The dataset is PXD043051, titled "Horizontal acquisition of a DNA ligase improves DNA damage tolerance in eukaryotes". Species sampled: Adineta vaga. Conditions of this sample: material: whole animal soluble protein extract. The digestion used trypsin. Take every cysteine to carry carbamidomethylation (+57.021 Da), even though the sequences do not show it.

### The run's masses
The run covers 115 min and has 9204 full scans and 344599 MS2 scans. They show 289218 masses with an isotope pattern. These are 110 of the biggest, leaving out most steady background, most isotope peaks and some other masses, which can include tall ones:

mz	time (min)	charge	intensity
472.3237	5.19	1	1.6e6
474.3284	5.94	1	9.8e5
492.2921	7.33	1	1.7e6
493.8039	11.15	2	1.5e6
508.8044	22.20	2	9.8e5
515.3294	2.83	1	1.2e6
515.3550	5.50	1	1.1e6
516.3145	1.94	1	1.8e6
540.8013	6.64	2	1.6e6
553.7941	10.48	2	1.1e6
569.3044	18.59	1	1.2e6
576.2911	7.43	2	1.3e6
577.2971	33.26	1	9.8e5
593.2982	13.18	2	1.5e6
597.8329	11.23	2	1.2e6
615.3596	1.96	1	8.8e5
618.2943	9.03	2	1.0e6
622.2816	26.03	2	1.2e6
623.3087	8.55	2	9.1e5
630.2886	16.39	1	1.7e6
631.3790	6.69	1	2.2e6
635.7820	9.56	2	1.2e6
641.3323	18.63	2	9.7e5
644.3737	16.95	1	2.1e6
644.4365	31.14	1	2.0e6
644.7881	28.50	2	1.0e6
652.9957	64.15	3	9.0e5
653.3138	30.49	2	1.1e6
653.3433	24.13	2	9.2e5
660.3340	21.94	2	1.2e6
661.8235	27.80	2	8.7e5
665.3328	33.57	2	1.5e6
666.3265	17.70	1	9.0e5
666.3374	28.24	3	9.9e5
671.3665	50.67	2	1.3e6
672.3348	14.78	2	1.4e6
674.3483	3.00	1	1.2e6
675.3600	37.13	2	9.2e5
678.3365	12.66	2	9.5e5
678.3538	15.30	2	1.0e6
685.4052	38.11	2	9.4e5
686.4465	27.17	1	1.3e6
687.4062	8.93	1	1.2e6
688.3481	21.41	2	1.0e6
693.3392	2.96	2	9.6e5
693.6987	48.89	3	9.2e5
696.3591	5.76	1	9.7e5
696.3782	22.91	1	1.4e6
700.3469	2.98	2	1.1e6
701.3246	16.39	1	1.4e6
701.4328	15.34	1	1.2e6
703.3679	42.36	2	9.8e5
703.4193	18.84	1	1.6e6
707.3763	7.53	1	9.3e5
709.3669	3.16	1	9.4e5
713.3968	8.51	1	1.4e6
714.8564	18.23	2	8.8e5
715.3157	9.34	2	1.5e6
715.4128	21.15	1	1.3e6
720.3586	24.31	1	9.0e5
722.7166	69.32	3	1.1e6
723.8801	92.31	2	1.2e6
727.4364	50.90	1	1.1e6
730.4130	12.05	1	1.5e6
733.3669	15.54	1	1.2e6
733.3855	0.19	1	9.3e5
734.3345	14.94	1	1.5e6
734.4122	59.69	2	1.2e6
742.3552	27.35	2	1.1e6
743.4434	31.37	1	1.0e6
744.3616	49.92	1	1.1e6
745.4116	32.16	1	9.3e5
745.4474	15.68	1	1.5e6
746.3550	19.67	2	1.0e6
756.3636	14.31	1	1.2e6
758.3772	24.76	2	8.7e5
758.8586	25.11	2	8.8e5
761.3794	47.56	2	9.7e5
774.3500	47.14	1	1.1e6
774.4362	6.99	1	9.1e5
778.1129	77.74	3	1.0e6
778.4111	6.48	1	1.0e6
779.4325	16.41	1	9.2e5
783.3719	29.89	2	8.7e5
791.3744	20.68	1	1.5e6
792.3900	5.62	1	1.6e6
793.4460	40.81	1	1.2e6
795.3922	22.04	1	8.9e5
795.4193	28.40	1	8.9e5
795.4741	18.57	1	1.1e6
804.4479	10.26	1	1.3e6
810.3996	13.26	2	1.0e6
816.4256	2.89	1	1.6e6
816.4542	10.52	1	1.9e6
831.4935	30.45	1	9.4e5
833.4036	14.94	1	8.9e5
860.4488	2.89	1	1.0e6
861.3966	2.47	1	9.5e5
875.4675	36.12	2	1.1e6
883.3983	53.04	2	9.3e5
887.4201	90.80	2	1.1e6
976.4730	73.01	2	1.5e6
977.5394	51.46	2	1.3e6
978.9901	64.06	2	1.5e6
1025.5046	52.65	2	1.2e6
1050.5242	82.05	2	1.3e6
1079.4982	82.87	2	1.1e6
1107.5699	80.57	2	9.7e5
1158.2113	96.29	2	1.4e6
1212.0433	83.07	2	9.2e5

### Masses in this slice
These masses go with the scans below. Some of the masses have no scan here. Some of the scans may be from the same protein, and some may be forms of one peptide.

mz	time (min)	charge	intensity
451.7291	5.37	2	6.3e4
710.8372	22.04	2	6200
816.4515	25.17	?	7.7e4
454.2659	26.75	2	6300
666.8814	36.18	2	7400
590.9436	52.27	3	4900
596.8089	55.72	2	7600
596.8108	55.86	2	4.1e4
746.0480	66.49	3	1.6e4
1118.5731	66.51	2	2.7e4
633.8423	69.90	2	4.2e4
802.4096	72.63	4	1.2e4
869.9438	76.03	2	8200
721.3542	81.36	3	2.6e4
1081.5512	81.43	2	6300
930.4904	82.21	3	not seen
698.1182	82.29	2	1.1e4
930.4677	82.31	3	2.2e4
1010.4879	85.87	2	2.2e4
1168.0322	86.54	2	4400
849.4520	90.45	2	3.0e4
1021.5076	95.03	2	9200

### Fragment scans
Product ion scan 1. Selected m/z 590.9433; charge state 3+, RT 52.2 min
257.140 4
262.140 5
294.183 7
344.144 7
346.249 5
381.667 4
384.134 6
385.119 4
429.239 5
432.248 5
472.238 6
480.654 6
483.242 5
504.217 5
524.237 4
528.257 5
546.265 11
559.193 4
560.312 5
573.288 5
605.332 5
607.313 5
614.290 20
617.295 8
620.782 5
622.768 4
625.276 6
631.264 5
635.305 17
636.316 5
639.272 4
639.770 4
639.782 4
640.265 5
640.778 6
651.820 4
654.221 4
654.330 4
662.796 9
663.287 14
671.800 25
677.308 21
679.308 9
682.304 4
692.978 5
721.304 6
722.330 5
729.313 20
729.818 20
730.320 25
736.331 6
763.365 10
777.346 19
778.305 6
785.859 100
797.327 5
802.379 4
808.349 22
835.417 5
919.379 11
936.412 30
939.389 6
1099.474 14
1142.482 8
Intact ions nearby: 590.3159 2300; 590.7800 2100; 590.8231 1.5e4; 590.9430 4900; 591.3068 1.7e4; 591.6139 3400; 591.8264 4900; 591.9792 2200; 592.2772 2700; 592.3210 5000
Peptide call: SILDDKYQMMDHFK
Probability: 99%
Assigned peaks:
mz,ion
294.183,y2
344.144,LDD internal
384.134,MDH internal
429.239,b4
472.238,LDDK internal
524.237,y12³⁺
528.257,y4-H2O
546.265,y4
614.290,y9²⁺
662.796,y10-H2O²⁺
663.287,y10-NH3²⁺
671.800,y10²⁺
677.308,y5
729.313,y11²⁺
729.818,y11²⁺ isotope
730.320,b12-H2O²⁺
777.346,y12-NH3²⁺
785.859,y12²⁺
808.349,y6
835.417,b7
919.379,y7-NH3
936.412,y7
1099.474,y8

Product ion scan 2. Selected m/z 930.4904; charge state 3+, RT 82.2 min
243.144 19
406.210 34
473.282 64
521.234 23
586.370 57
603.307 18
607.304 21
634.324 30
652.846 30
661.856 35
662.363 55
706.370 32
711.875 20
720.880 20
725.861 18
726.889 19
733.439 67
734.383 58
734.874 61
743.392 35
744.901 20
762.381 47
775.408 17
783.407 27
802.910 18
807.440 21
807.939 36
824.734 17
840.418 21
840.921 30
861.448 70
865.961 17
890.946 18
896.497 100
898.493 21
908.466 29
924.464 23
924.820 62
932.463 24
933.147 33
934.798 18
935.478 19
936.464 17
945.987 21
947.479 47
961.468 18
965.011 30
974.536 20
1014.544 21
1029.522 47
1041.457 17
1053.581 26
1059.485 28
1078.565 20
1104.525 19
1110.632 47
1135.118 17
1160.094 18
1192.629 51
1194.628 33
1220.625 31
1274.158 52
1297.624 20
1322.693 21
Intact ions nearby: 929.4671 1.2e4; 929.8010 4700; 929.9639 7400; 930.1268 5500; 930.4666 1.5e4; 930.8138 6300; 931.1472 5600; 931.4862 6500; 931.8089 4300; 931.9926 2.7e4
Peptide call: NKYDLQVLTDKYPDTLFFLGVAAR isolated at M+2
Probability: 90%
Assigned peaks:
mz,ion
243.144,b2
406.210,b3
473.282,y5
521.234,b4
586.370,y6
634.324,b5
726.889,y13-NH3²⁺
733.439,y7
734.383,a6
762.381,b6
861.448,b7
945.987,b16-NH3²⁺
974.536,b8
1192.629,y11-NH3

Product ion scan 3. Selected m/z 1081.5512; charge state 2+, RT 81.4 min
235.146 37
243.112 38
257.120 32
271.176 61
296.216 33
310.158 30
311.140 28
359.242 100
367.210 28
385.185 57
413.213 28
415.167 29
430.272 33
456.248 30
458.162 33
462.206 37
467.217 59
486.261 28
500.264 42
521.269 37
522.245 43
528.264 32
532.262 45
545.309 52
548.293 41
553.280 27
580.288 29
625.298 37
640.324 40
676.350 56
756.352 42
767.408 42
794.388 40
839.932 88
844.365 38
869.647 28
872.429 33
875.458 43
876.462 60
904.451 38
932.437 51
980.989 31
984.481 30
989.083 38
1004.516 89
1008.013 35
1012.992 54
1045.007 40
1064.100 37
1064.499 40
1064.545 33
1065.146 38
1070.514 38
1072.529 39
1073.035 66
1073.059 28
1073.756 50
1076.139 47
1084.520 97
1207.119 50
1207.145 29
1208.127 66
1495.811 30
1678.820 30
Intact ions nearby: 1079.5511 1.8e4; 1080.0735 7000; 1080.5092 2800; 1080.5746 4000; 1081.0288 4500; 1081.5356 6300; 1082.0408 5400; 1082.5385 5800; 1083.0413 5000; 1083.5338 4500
Peptide call: AANQVFYHNLQSLMDAAIR
Probability: 99%
Assigned peaks:
mz,ion
257.120,b3
271.176,y2-NH3
359.242,y3
385.185,b4
413.213,ANQV internal
430.272,y4
467.217,b5-NH3
545.309,y5
676.350,y6
794.388,b7
839.932,y14²⁺
876.462,y8
1004.516,y9
1072.529,parent-H2O²⁺
1073.035,parent-NH3²⁺
1678.820,y14

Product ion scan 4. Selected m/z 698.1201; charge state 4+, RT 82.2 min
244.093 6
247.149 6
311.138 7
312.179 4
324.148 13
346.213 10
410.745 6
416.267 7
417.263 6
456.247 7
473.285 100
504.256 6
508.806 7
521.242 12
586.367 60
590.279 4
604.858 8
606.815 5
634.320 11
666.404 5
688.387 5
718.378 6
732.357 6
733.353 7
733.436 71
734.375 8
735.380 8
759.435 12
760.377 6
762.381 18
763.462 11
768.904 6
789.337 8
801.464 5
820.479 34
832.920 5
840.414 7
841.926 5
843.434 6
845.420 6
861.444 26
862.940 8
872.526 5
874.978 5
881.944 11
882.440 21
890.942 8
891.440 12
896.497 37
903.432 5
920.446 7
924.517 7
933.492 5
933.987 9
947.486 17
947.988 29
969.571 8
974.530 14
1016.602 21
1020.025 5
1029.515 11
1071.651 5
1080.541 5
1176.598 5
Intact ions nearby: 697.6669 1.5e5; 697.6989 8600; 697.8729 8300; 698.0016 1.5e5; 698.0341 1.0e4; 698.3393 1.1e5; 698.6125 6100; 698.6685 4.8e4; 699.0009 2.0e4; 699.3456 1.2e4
Peptide call: NKYDLQVLTDKYPDTLFFLGVAAR isolated at M+2
Probability: 90%
Assigned peaks:
mz,ion
416.267,y4
456.247,DLQV internal
473.285,y5
521.242,b4
586.367,y6
634.320,b5
733.436,y7
735.380,y13²⁺
762.381,b6
843.434,b7-H2O
861.444,b7
974.530,b8

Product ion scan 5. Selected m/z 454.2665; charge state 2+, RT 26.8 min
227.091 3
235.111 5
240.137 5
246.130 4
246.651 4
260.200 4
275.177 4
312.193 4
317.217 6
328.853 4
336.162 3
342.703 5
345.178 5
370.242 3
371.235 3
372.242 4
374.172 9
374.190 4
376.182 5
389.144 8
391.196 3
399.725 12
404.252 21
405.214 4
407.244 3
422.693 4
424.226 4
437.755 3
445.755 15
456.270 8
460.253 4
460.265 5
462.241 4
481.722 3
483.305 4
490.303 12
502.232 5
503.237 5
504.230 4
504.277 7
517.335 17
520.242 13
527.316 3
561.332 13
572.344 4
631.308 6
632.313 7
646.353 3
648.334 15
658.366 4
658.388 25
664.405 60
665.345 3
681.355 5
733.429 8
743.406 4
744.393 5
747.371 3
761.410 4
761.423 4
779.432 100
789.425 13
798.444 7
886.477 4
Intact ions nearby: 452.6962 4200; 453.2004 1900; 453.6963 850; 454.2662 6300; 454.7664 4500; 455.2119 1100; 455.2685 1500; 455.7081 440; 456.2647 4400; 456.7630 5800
Peptide call: KDFLSGLK
Probability: 99%
Assigned peaks:
mz,ion
260.200,y2
317.217,y3
374.172,b3-NH3
391.196,b3
404.252,y4
405.214,FLSG internal
445.755,parent-NH3²⁺
504.277,b4
517.335,y5
631.308,b6-NH3
648.334,b6
664.405,y6
733.429,a7
743.406,b7-H2O
744.393,b7-NH3
761.423,b7
779.432,y7

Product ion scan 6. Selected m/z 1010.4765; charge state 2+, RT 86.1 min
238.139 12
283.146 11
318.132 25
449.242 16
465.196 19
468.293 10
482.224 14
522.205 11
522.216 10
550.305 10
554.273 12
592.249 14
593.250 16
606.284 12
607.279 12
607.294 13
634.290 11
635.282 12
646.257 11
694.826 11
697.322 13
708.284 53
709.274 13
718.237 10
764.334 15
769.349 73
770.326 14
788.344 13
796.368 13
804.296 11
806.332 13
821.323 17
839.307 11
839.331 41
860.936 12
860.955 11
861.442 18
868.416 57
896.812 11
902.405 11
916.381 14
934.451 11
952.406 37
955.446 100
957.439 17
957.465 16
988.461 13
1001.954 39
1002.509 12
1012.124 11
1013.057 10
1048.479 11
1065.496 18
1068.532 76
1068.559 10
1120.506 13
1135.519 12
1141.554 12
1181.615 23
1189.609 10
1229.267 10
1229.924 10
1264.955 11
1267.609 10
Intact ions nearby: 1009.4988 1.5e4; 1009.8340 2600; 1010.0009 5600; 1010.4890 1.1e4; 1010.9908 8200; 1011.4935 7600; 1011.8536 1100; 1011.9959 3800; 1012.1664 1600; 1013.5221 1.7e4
Peptide call: unassigned

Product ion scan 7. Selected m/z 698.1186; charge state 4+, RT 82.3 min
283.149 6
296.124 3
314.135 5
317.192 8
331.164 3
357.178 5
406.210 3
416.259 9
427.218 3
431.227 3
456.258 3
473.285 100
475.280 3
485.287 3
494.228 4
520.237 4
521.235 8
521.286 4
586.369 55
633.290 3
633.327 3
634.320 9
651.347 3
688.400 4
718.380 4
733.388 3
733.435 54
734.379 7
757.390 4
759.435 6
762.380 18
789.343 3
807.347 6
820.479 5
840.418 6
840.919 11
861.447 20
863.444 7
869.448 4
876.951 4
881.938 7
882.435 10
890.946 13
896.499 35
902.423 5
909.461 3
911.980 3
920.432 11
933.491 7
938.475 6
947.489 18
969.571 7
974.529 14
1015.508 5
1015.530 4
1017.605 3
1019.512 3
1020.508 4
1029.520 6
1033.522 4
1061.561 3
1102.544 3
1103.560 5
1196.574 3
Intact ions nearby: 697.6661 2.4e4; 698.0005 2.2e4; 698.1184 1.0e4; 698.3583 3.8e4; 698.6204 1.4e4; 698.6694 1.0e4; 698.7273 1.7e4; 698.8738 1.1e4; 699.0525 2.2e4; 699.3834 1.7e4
Peptide call: NKYDLQVLTDKYPDTLFFLGVAAR isolated at M+2
Probability: 90%
Assigned peaks:
mz,ion
296.124,PDT-H2O internal
314.135,PDT internal
317.192,y3
357.178,DLQ internal
406.210,b3
416.259,y4
427.218,PDTL internal
431.227,b7²⁺
456.258,y5-NH3
473.285,y5
520.237,YDLQ internal
521.235,b4
586.369,y6
634.320,b5
651.347,b11-NH3²⁺
733.435,y7
734.379,a6
762.380,b6
861.447,b7
974.529,b8
1019.512,b17-NH3²⁺

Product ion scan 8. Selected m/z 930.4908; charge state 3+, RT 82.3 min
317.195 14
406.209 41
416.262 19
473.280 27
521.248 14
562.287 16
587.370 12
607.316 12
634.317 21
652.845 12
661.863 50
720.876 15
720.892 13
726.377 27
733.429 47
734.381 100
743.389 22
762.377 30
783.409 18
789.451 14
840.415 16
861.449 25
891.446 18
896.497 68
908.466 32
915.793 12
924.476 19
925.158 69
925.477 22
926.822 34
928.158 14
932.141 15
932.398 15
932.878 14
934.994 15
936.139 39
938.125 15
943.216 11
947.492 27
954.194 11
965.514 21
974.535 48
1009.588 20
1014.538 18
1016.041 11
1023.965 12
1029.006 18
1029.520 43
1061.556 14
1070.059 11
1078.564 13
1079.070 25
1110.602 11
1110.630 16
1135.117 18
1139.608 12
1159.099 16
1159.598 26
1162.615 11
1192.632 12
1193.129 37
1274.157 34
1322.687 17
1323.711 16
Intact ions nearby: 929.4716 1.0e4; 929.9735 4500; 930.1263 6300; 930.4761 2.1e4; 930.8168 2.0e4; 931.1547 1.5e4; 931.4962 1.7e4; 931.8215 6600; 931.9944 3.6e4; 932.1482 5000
Peptide call: NKYDLQVLTDKYPDTLFFLGVAAR isolated at M+2
Probability: 75%
Assigned peaks:
mz,ion
317.195,y3
406.209,b3
416.262,y4
473.280,y5
634.317,b5
726.377,y13-H2O²⁺
733.429,y7
734.381,a6
762.377,b6
861.449,b7
974.535,b8
1192.632,y11-NH3

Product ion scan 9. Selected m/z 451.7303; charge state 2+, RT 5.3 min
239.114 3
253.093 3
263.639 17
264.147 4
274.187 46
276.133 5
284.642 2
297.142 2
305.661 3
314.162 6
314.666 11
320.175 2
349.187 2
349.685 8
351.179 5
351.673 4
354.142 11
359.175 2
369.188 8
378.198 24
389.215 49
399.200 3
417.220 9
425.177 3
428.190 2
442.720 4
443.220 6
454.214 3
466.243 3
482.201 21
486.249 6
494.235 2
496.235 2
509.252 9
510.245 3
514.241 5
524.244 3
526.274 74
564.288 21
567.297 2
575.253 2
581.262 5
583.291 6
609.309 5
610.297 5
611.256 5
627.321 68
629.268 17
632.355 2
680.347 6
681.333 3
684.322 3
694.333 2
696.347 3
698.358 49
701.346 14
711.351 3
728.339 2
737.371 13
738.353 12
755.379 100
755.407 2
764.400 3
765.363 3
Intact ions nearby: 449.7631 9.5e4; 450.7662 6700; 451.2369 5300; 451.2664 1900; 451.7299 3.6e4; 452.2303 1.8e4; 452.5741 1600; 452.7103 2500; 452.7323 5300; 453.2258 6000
Peptide call: FGATHDVR
Probability: 99%
Assigned peaks:
mz,ion
239.114,TH internal
253.093,HD internal
263.639,y4²⁺
274.187,y2
276.133,b3
314.162,y5²⁺
349.685,y6²⁺
354.142,THD internal
359.175,b4-H2O
369.188,y7-H2O²⁺
378.198,y7²⁺
389.215,y3
425.177,ATHD internal
442.720,parent-H2O²⁺
486.249,a5
496.235,b5-H2O
509.252,y4-NH3
514.241,b5
526.274,y4
609.309,y5-H2O
610.297,y5-NH3
611.256,b6-H2O
627.321,y5
629.268,b6
680.347,y6-H2O
681.333,y6-NH3
698.358,y6
728.339,b7
737.371,y7-H2O
738.353,y7-NH3
755.379,y7

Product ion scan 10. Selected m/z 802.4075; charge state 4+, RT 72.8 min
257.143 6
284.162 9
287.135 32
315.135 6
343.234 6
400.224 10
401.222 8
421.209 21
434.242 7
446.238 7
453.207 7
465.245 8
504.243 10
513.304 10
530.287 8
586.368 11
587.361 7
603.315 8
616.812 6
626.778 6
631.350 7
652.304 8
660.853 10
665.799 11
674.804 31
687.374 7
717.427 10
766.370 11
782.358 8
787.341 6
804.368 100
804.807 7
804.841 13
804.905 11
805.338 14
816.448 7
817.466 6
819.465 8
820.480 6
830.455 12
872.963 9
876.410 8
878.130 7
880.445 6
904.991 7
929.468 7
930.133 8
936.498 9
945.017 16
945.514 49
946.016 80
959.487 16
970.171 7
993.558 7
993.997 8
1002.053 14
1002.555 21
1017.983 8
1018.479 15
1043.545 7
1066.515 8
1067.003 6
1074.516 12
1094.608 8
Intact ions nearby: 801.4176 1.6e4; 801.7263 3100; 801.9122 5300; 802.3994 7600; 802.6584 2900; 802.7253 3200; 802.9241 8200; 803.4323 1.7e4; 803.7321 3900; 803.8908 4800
Peptide call: unassigned

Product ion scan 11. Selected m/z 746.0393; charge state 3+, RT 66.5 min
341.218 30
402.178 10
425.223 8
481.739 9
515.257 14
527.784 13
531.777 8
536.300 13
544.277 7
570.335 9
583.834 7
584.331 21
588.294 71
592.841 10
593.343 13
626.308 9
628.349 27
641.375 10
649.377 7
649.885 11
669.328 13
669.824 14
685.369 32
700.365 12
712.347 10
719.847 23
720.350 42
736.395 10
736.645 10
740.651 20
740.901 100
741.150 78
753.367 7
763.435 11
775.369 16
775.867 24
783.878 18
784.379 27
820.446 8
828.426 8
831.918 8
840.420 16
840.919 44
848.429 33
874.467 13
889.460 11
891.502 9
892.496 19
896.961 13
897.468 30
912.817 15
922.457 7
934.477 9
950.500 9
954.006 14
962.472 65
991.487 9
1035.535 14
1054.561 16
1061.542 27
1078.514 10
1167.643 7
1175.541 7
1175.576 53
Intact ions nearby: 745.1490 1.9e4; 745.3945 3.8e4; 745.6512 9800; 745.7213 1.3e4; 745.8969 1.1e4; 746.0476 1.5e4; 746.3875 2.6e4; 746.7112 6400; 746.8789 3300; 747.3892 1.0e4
Peptide call: THYILGYNVPSYQYLYNK
Probability: 99%
Assigned peaks:
mz,ion
402.178,b3
481.739,b8²⁺
515.257,b4
588.294,y9²⁺
628.349,b5
685.369,b6
700.365,y5
828.426,y6
848.429,b7
934.477,a8
962.472,b8
991.487,y7
1061.542,b9
1078.514,y8
1175.576,y9

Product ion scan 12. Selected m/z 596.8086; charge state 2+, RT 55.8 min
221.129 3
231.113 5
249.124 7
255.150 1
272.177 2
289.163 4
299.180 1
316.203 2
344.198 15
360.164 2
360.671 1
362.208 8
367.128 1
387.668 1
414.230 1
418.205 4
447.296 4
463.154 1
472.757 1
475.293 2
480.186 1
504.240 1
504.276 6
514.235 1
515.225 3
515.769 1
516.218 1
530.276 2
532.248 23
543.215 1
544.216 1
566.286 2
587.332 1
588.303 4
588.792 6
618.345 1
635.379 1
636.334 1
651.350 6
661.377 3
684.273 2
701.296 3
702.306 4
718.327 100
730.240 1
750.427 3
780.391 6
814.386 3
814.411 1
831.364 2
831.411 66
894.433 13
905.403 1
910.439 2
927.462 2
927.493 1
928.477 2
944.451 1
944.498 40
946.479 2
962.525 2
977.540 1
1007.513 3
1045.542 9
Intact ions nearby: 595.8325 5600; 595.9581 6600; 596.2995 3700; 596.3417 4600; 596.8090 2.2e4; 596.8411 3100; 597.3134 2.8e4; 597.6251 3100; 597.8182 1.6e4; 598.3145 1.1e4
Peptide call: unknown

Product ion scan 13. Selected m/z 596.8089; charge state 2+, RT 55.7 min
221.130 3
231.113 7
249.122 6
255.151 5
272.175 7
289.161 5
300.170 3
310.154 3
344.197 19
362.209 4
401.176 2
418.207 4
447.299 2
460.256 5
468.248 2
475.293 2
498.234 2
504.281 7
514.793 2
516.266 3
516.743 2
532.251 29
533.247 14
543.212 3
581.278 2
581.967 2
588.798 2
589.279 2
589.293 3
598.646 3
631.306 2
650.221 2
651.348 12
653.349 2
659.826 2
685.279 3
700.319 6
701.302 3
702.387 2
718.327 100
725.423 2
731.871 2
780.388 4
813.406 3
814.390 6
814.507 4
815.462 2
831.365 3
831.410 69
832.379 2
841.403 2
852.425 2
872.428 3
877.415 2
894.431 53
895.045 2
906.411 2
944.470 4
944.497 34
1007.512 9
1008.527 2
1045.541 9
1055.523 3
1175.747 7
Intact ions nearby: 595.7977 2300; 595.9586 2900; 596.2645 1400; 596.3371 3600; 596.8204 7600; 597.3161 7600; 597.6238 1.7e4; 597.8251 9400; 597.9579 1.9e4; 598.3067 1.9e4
Peptide call: unassigned

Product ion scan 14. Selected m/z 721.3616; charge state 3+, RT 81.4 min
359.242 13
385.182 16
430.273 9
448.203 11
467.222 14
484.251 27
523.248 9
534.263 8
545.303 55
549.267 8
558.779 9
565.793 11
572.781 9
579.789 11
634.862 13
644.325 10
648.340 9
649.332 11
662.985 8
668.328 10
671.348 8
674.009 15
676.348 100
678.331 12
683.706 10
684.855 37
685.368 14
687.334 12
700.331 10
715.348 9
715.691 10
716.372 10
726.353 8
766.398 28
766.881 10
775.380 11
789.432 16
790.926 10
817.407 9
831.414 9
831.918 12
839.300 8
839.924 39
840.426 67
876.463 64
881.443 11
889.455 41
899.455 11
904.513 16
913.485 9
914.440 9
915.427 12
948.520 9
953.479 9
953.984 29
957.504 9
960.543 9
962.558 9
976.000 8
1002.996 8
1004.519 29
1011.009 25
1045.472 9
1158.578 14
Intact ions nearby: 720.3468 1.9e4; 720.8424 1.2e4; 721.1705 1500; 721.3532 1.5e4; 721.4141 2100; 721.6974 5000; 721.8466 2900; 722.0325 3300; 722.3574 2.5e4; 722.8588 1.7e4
Same neutral mass as scan 3, at another charge and at about the same time. Recurring here: that scan's b4, y3, y4, y5, y6, y8, y9 and y14²⁺.
Peptide call: AANQVFYHNLQSLMDAAIR
Probability: 99%
Assigned peaks:
mz,ion
359.242,y3
385.182,b4
430.273,y4
467.222,b5-NH3
484.251,b5
523.248,b9²⁺
545.303,y5
579.789,b10²⁺
674.009,y17³⁺
676.348,y6
678.331,b12-H2O²⁺
684.855,y12²⁺
687.334,b12²⁺
715.691,parent-NH3³⁺
766.398,y13²⁺
789.432,y7
831.414,y14-NH3²⁺
831.918,y14-NH3²⁺ isotope
839.924,y14²⁺
840.426,y14²⁺ isotope
876.463,y8
889.455,y15²⁺
953.479,y16²⁺
1004.519,y9
1045.472,b9
1158.578,b10

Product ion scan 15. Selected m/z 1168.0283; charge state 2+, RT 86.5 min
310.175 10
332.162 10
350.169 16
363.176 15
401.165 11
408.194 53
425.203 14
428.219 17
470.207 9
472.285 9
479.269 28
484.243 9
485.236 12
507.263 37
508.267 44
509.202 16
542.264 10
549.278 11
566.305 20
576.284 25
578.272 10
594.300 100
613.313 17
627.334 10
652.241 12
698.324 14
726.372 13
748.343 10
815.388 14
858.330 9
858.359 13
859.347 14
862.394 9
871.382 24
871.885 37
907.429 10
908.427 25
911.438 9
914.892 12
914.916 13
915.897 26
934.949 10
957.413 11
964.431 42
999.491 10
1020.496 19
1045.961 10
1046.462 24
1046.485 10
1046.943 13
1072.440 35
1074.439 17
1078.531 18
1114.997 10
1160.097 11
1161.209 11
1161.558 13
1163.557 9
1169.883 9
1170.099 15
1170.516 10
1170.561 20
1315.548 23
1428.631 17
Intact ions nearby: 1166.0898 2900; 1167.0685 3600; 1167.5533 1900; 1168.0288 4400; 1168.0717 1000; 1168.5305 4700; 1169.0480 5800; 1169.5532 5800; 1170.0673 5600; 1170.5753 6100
Peptide call: LMYVSPSELGWDVCCLDYK
Probability: 99%
Assigned peaks:
mz,ion
310.175,y2
332.162,YVS-H2O internal
350.169,YVS internal
401.165,SPSE internal
408.194,b3
425.203,y3
479.269,a4
484.243,PSELG internal
507.263,b4
566.305,a5
576.284,b5-H2O
594.300,b5
698.324,y5
858.359,y6
871.382,y14²⁺
871.885,y14²⁺ isotope
907.429,b8
914.892,y15²⁺
957.413,y7
964.431,y16²⁺
1020.496,b9
1045.961,y17²⁺
1046.462,y17²⁺ isotope
1072.440,y8
1315.548,y10
1428.631,y11

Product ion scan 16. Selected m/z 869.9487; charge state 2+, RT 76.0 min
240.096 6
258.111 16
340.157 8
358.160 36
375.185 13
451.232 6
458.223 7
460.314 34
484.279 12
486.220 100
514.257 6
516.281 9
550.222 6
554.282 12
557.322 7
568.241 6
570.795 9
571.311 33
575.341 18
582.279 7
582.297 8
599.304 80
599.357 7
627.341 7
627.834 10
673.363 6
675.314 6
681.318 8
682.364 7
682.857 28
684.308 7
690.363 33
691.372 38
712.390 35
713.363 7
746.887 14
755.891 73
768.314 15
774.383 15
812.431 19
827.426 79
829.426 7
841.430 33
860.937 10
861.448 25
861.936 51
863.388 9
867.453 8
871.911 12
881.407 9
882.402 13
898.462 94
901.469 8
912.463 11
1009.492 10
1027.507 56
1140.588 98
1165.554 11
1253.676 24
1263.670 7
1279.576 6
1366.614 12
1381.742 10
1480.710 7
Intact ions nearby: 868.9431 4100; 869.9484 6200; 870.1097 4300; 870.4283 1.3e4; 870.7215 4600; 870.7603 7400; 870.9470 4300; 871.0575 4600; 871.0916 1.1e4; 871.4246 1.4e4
Peptide call: DLEQILEAHDDSLLK
Probability: 99%
Assigned peaks:
mz,ion
240.096,EQ-H2O internal
258.111,EQ internal
358.160,b3
451.232,LEAH internal
458.223,a4
460.314,y4
484.279,LEQI internal
486.220,b4
514.257,y9²⁺
570.795,y10²⁺
571.311,a5
575.341,y5
582.279,b5-NH3
599.304,b5
627.341,y11²⁺
682.364,y12-H2O²⁺
682.857,y12-NH3²⁺
690.363,y6
691.372,y12²⁺
712.390,b6
746.887,y13-H2O²⁺
755.891,y13²⁺
812.431,y14²⁺
827.426,y7
841.430,b7
860.937,parent-H2O²⁺
898.462,y8
912.463,b8
1009.492,y9-H2O
1027.507,y9
1140.588,y10
1253.676,y11
1279.576,b11
1366.614,b12
1381.742,y12

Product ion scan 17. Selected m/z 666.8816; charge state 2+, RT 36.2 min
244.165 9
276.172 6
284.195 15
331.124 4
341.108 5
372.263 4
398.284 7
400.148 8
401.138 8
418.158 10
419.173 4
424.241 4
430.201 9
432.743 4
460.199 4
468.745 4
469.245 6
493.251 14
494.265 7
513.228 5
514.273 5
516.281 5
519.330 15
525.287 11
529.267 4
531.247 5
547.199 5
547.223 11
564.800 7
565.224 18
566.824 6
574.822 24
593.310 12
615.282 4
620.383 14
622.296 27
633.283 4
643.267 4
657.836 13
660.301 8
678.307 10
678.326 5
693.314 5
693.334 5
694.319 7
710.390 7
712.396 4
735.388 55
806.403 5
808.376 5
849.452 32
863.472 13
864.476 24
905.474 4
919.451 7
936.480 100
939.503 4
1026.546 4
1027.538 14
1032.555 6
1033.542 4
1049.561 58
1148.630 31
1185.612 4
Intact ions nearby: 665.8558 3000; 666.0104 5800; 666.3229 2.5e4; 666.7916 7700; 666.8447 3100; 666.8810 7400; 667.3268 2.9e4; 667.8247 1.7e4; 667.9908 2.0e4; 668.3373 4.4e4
Peptide call: AIVISNDTFKPK
Probability: 50%
Other possibilities: AIVLSNDTFKPK, probability 50%
The sequence fits with Ile and with Leu.
Assigned peaks under the best match:
mz,ion
244.165,y2
276.172,FK internal
284.195,b3
331.124,NDT internal
372.263,y3
418.158,SNDT internal
468.745,y8²⁺
516.281,y9-H2O²⁺
519.330,y4
525.287,y9²⁺
574.822,y10²⁺
620.383,y5
849.452,y7
919.451,y8-NH3
936.480,y8
1032.555,y9-NH3
1049.561,y9
1148.630,y10

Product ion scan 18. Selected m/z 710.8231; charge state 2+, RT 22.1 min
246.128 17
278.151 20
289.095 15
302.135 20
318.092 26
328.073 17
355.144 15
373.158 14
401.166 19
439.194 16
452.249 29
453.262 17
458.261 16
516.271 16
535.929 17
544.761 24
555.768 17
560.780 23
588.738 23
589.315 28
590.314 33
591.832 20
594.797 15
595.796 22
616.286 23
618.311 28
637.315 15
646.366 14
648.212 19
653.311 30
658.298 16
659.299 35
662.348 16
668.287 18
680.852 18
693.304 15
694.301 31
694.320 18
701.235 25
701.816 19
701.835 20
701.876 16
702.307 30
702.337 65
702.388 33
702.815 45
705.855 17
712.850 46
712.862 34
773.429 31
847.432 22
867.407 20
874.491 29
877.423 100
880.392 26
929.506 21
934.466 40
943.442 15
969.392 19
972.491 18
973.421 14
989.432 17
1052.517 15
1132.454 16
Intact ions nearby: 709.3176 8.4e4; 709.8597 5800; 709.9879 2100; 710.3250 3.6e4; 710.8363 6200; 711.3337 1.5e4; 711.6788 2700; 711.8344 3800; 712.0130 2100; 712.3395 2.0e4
Peptide call: DSDDNTALHYAAK
Probability: 99%
Assigned peaks:
mz,ion
318.092,b3
452.249,y4
589.315,y5
648.212,b6
653.311,y12²⁺
701.235,b7-H2O
701.816,parent-H2O²⁺
702.307,parent-NH3²⁺
702.388,y6
702.815,parent-NH3²⁺ isotope
773.429,y7
874.491,y8
969.392,b9
1132.454,b10

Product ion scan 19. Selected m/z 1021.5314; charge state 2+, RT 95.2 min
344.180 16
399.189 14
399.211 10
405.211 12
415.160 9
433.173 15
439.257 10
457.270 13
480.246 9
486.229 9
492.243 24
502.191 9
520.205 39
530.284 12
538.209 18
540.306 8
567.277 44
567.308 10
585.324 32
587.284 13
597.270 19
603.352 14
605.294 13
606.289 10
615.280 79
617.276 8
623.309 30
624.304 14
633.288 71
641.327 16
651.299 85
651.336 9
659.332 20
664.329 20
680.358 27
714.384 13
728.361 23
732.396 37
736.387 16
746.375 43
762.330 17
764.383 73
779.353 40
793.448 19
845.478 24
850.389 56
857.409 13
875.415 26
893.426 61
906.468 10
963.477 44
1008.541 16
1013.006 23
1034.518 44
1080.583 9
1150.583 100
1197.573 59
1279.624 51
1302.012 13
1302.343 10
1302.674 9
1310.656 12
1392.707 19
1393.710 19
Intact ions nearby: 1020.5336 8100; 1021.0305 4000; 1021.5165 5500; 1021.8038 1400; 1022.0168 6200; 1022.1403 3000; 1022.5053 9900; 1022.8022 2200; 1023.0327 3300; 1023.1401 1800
Peptide call: LETLQFLYALADTASTER
Probability: 99%
Assigned peaks:
mz,ion
344.180,b3
405.211,y3
439.257,b4-H2O
457.270,b4
492.243,y4
567.308,b5-H2O
585.324,b5
664.329,y6
714.384,b6-H2O
732.396,b6
762.330,y7-NH3
779.353,y7
845.478,b7
850.389,y8
963.477,y9
1008.541,b8
1013.006,parent-NH3²⁺
1034.518,y10
1197.573,y11
1310.656,y12

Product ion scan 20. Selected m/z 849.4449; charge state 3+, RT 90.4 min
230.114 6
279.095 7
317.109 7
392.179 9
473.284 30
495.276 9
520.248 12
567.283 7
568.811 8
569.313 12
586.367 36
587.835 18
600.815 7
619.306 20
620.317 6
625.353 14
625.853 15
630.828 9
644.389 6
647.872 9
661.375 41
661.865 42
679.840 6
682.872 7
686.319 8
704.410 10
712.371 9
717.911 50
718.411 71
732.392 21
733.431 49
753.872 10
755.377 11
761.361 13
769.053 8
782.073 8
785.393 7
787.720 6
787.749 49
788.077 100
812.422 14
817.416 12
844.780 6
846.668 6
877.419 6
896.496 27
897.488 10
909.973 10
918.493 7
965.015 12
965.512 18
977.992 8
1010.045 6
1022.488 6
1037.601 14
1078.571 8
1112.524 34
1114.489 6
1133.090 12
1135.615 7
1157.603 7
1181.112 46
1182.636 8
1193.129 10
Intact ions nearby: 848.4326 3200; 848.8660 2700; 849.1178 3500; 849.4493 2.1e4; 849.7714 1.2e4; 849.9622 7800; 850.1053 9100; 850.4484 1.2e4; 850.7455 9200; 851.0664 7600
Peptide call: YDLQVLTDKYPDTLFFLGVAAR isolated at M+1
Probability: 90%
Assigned peaks:
mz,ion
279.095,b2
392.179,b3
473.284,y5
520.248,b4
586.367,y6
619.306,b5
620.317,b10²⁺
732.392,b6
733.431,y7
1182.636,y21-H2O²⁺

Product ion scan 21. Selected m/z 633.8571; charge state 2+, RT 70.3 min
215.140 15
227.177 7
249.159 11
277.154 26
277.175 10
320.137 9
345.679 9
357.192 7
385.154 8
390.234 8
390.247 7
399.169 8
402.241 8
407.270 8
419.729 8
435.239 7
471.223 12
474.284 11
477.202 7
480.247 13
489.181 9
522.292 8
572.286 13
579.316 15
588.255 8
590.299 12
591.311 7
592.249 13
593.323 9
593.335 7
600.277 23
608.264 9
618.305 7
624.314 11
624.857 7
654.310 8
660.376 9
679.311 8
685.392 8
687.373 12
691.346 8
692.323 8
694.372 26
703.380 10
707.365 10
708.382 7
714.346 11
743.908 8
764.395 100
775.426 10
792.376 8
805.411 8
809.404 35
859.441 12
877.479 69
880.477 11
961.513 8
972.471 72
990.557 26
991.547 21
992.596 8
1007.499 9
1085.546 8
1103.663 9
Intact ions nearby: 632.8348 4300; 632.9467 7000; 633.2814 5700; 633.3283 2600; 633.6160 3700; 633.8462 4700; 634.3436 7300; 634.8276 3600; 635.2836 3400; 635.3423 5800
Peptide call: YLLLGQGDFIK
Probability: 99%
Assigned peaks:
mz,ion
249.159,a2
277.154,b2
345.679,y6-NH3²⁺
390.234,b3
407.270,y3
522.292,y4
579.316,y5
624.857,parent-H2O²⁺
707.365,y6
764.395,y7
877.479,y8
990.557,y9
1103.663,y10

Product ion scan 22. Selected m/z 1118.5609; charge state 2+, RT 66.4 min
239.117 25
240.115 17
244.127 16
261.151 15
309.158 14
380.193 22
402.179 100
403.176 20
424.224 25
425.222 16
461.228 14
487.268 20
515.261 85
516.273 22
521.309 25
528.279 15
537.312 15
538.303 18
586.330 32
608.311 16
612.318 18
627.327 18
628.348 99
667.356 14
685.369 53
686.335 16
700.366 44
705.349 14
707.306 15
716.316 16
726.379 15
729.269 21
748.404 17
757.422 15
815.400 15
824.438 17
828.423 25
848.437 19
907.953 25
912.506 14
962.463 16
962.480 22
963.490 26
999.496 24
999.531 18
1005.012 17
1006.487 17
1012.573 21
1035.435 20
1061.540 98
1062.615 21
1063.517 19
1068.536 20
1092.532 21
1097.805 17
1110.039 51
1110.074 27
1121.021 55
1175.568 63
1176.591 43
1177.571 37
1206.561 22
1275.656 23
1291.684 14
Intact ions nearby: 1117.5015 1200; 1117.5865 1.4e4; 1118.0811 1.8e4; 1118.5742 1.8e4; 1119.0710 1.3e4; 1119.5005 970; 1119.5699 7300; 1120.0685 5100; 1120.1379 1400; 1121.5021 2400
The same neutral mass as scan 11, in a different charge state and at about the same time. The peaks in common include that scan's b5, b6, b7, b8, b9, y5, y6 and y9.
Peptide call: THYILGYNVPSYQYLYNK
Probability: 99%
Assigned peaks:
mz,ion
239.117,b2
244.127,y2-NH3
261.151,y2
402.179,b3
424.224,y3
487.268,a4
515.261,b4
537.312,y4
628.348,b5
667.356,b6-H2O
685.369,b6
686.335,y11-NH3²⁺
700.366,y5
828.423,y6
848.437,b7
962.480,b8
963.490,b8 isotope
999.496,y16²⁺
1061.540,b9
1110.039,parent-NH3²⁺
1175.568,y9

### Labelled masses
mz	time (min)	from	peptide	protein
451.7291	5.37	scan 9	FGATHDVR	Uncharacterized protein (A0A813PK76)
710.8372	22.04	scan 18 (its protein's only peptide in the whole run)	DSDDNTALHYAAK	RBR-type E3 ubiquitin transferase (A0A814BYG2) (rests on one peptide)
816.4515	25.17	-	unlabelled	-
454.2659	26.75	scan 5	KDFLSGLK	Uncharacterized protein (A0A813PK76)
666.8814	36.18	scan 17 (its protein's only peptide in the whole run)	AIVISNDTFKPK (I or L uncertain)	Invertebrate defensins family profile domain-containing protein (A0A814YMY1) (rests on one peptide)
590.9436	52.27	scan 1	SILDDKYQMMDHFK	Gamma-tubulin complex component (A0A813MYZ1)
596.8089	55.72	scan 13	unlabelled	-
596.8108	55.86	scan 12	unlabelled	-
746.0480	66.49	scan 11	THYILGYNVPSYQYLYNK	Dolichyl-diphosphooligosaccharide--protein glycosyltransferase subunit 1 (A0A813QWR0)
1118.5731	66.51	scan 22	THYILGYNVPSYQYLYNK	Dolichyl-diphosphooligosaccharide--protein glycosyltransferase subunit 1 (A0A813QWR0)
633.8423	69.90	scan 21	YLLLGQGDFIK	Gamma-tubulin complex component (A0A813MYZ1)
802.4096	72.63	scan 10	unlabelled	-
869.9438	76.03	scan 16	DLEQILEAHDDSLLK	Gamma-tubulin complex component (A0A813MYZ1)
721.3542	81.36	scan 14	AANQVFYHNLQSLMDAAIR	Gamma-tubulin complex component (A0A813MYZ1)
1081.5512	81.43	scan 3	AANQVFYHNLQSLMDAAIR	Gamma-tubulin complex component (A0A813MYZ1)
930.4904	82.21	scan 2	NKYDLQVLTDKYPDTLFFLGVAAR isolated at M+2	Uncharacterized protein (A0A813PK76)
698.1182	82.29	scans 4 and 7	NKYDLQVLTDKYPDTLFFLGVAAR isolated at M+2	Uncharacterized protein (A0A813PK76)
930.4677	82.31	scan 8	NKYDLQVLTDKYPDTLFFLGVAAR isolated at M+2 (uncertain)	Uncharacterized protein (A0A813PK76), if the peptide is right
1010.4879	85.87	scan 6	unlabelled	-
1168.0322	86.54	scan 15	LMYVSPSELGWDVCCLDYK	Gamma-tubulin complex component (A0A813MYZ1)
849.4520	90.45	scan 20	YDLQVLTDKYPDTLFFLGVAAR isolated at M+1	Uncharacterized protein (A0A813PK76)
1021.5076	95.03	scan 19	LETLQFLYALADTASTER	Gamma-tubulin complex component (A0A813MYZ1)

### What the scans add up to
- Scans 1, 3, 14, 15, 16, 19 and 21: 6 peptides of Gamma-tubulin complex component (EDS130_LOCUS770, A0A813MYZ1, Adineta ricciae). These scans cover residues 86-103, 468-481, 486-496, 509-527, 546-564 and 664-678 of its 815 residues.
- Scans 2, 4, 5, 7, 9 and 20: 4 peptides of Uncharacterized protein (EDS130_LOCUS33766, A0A813PK76, Adineta ricciae). These scans cover residues 33-40, 62-69 and 167-190 of its 200 residues. Scan 8 may belong here too.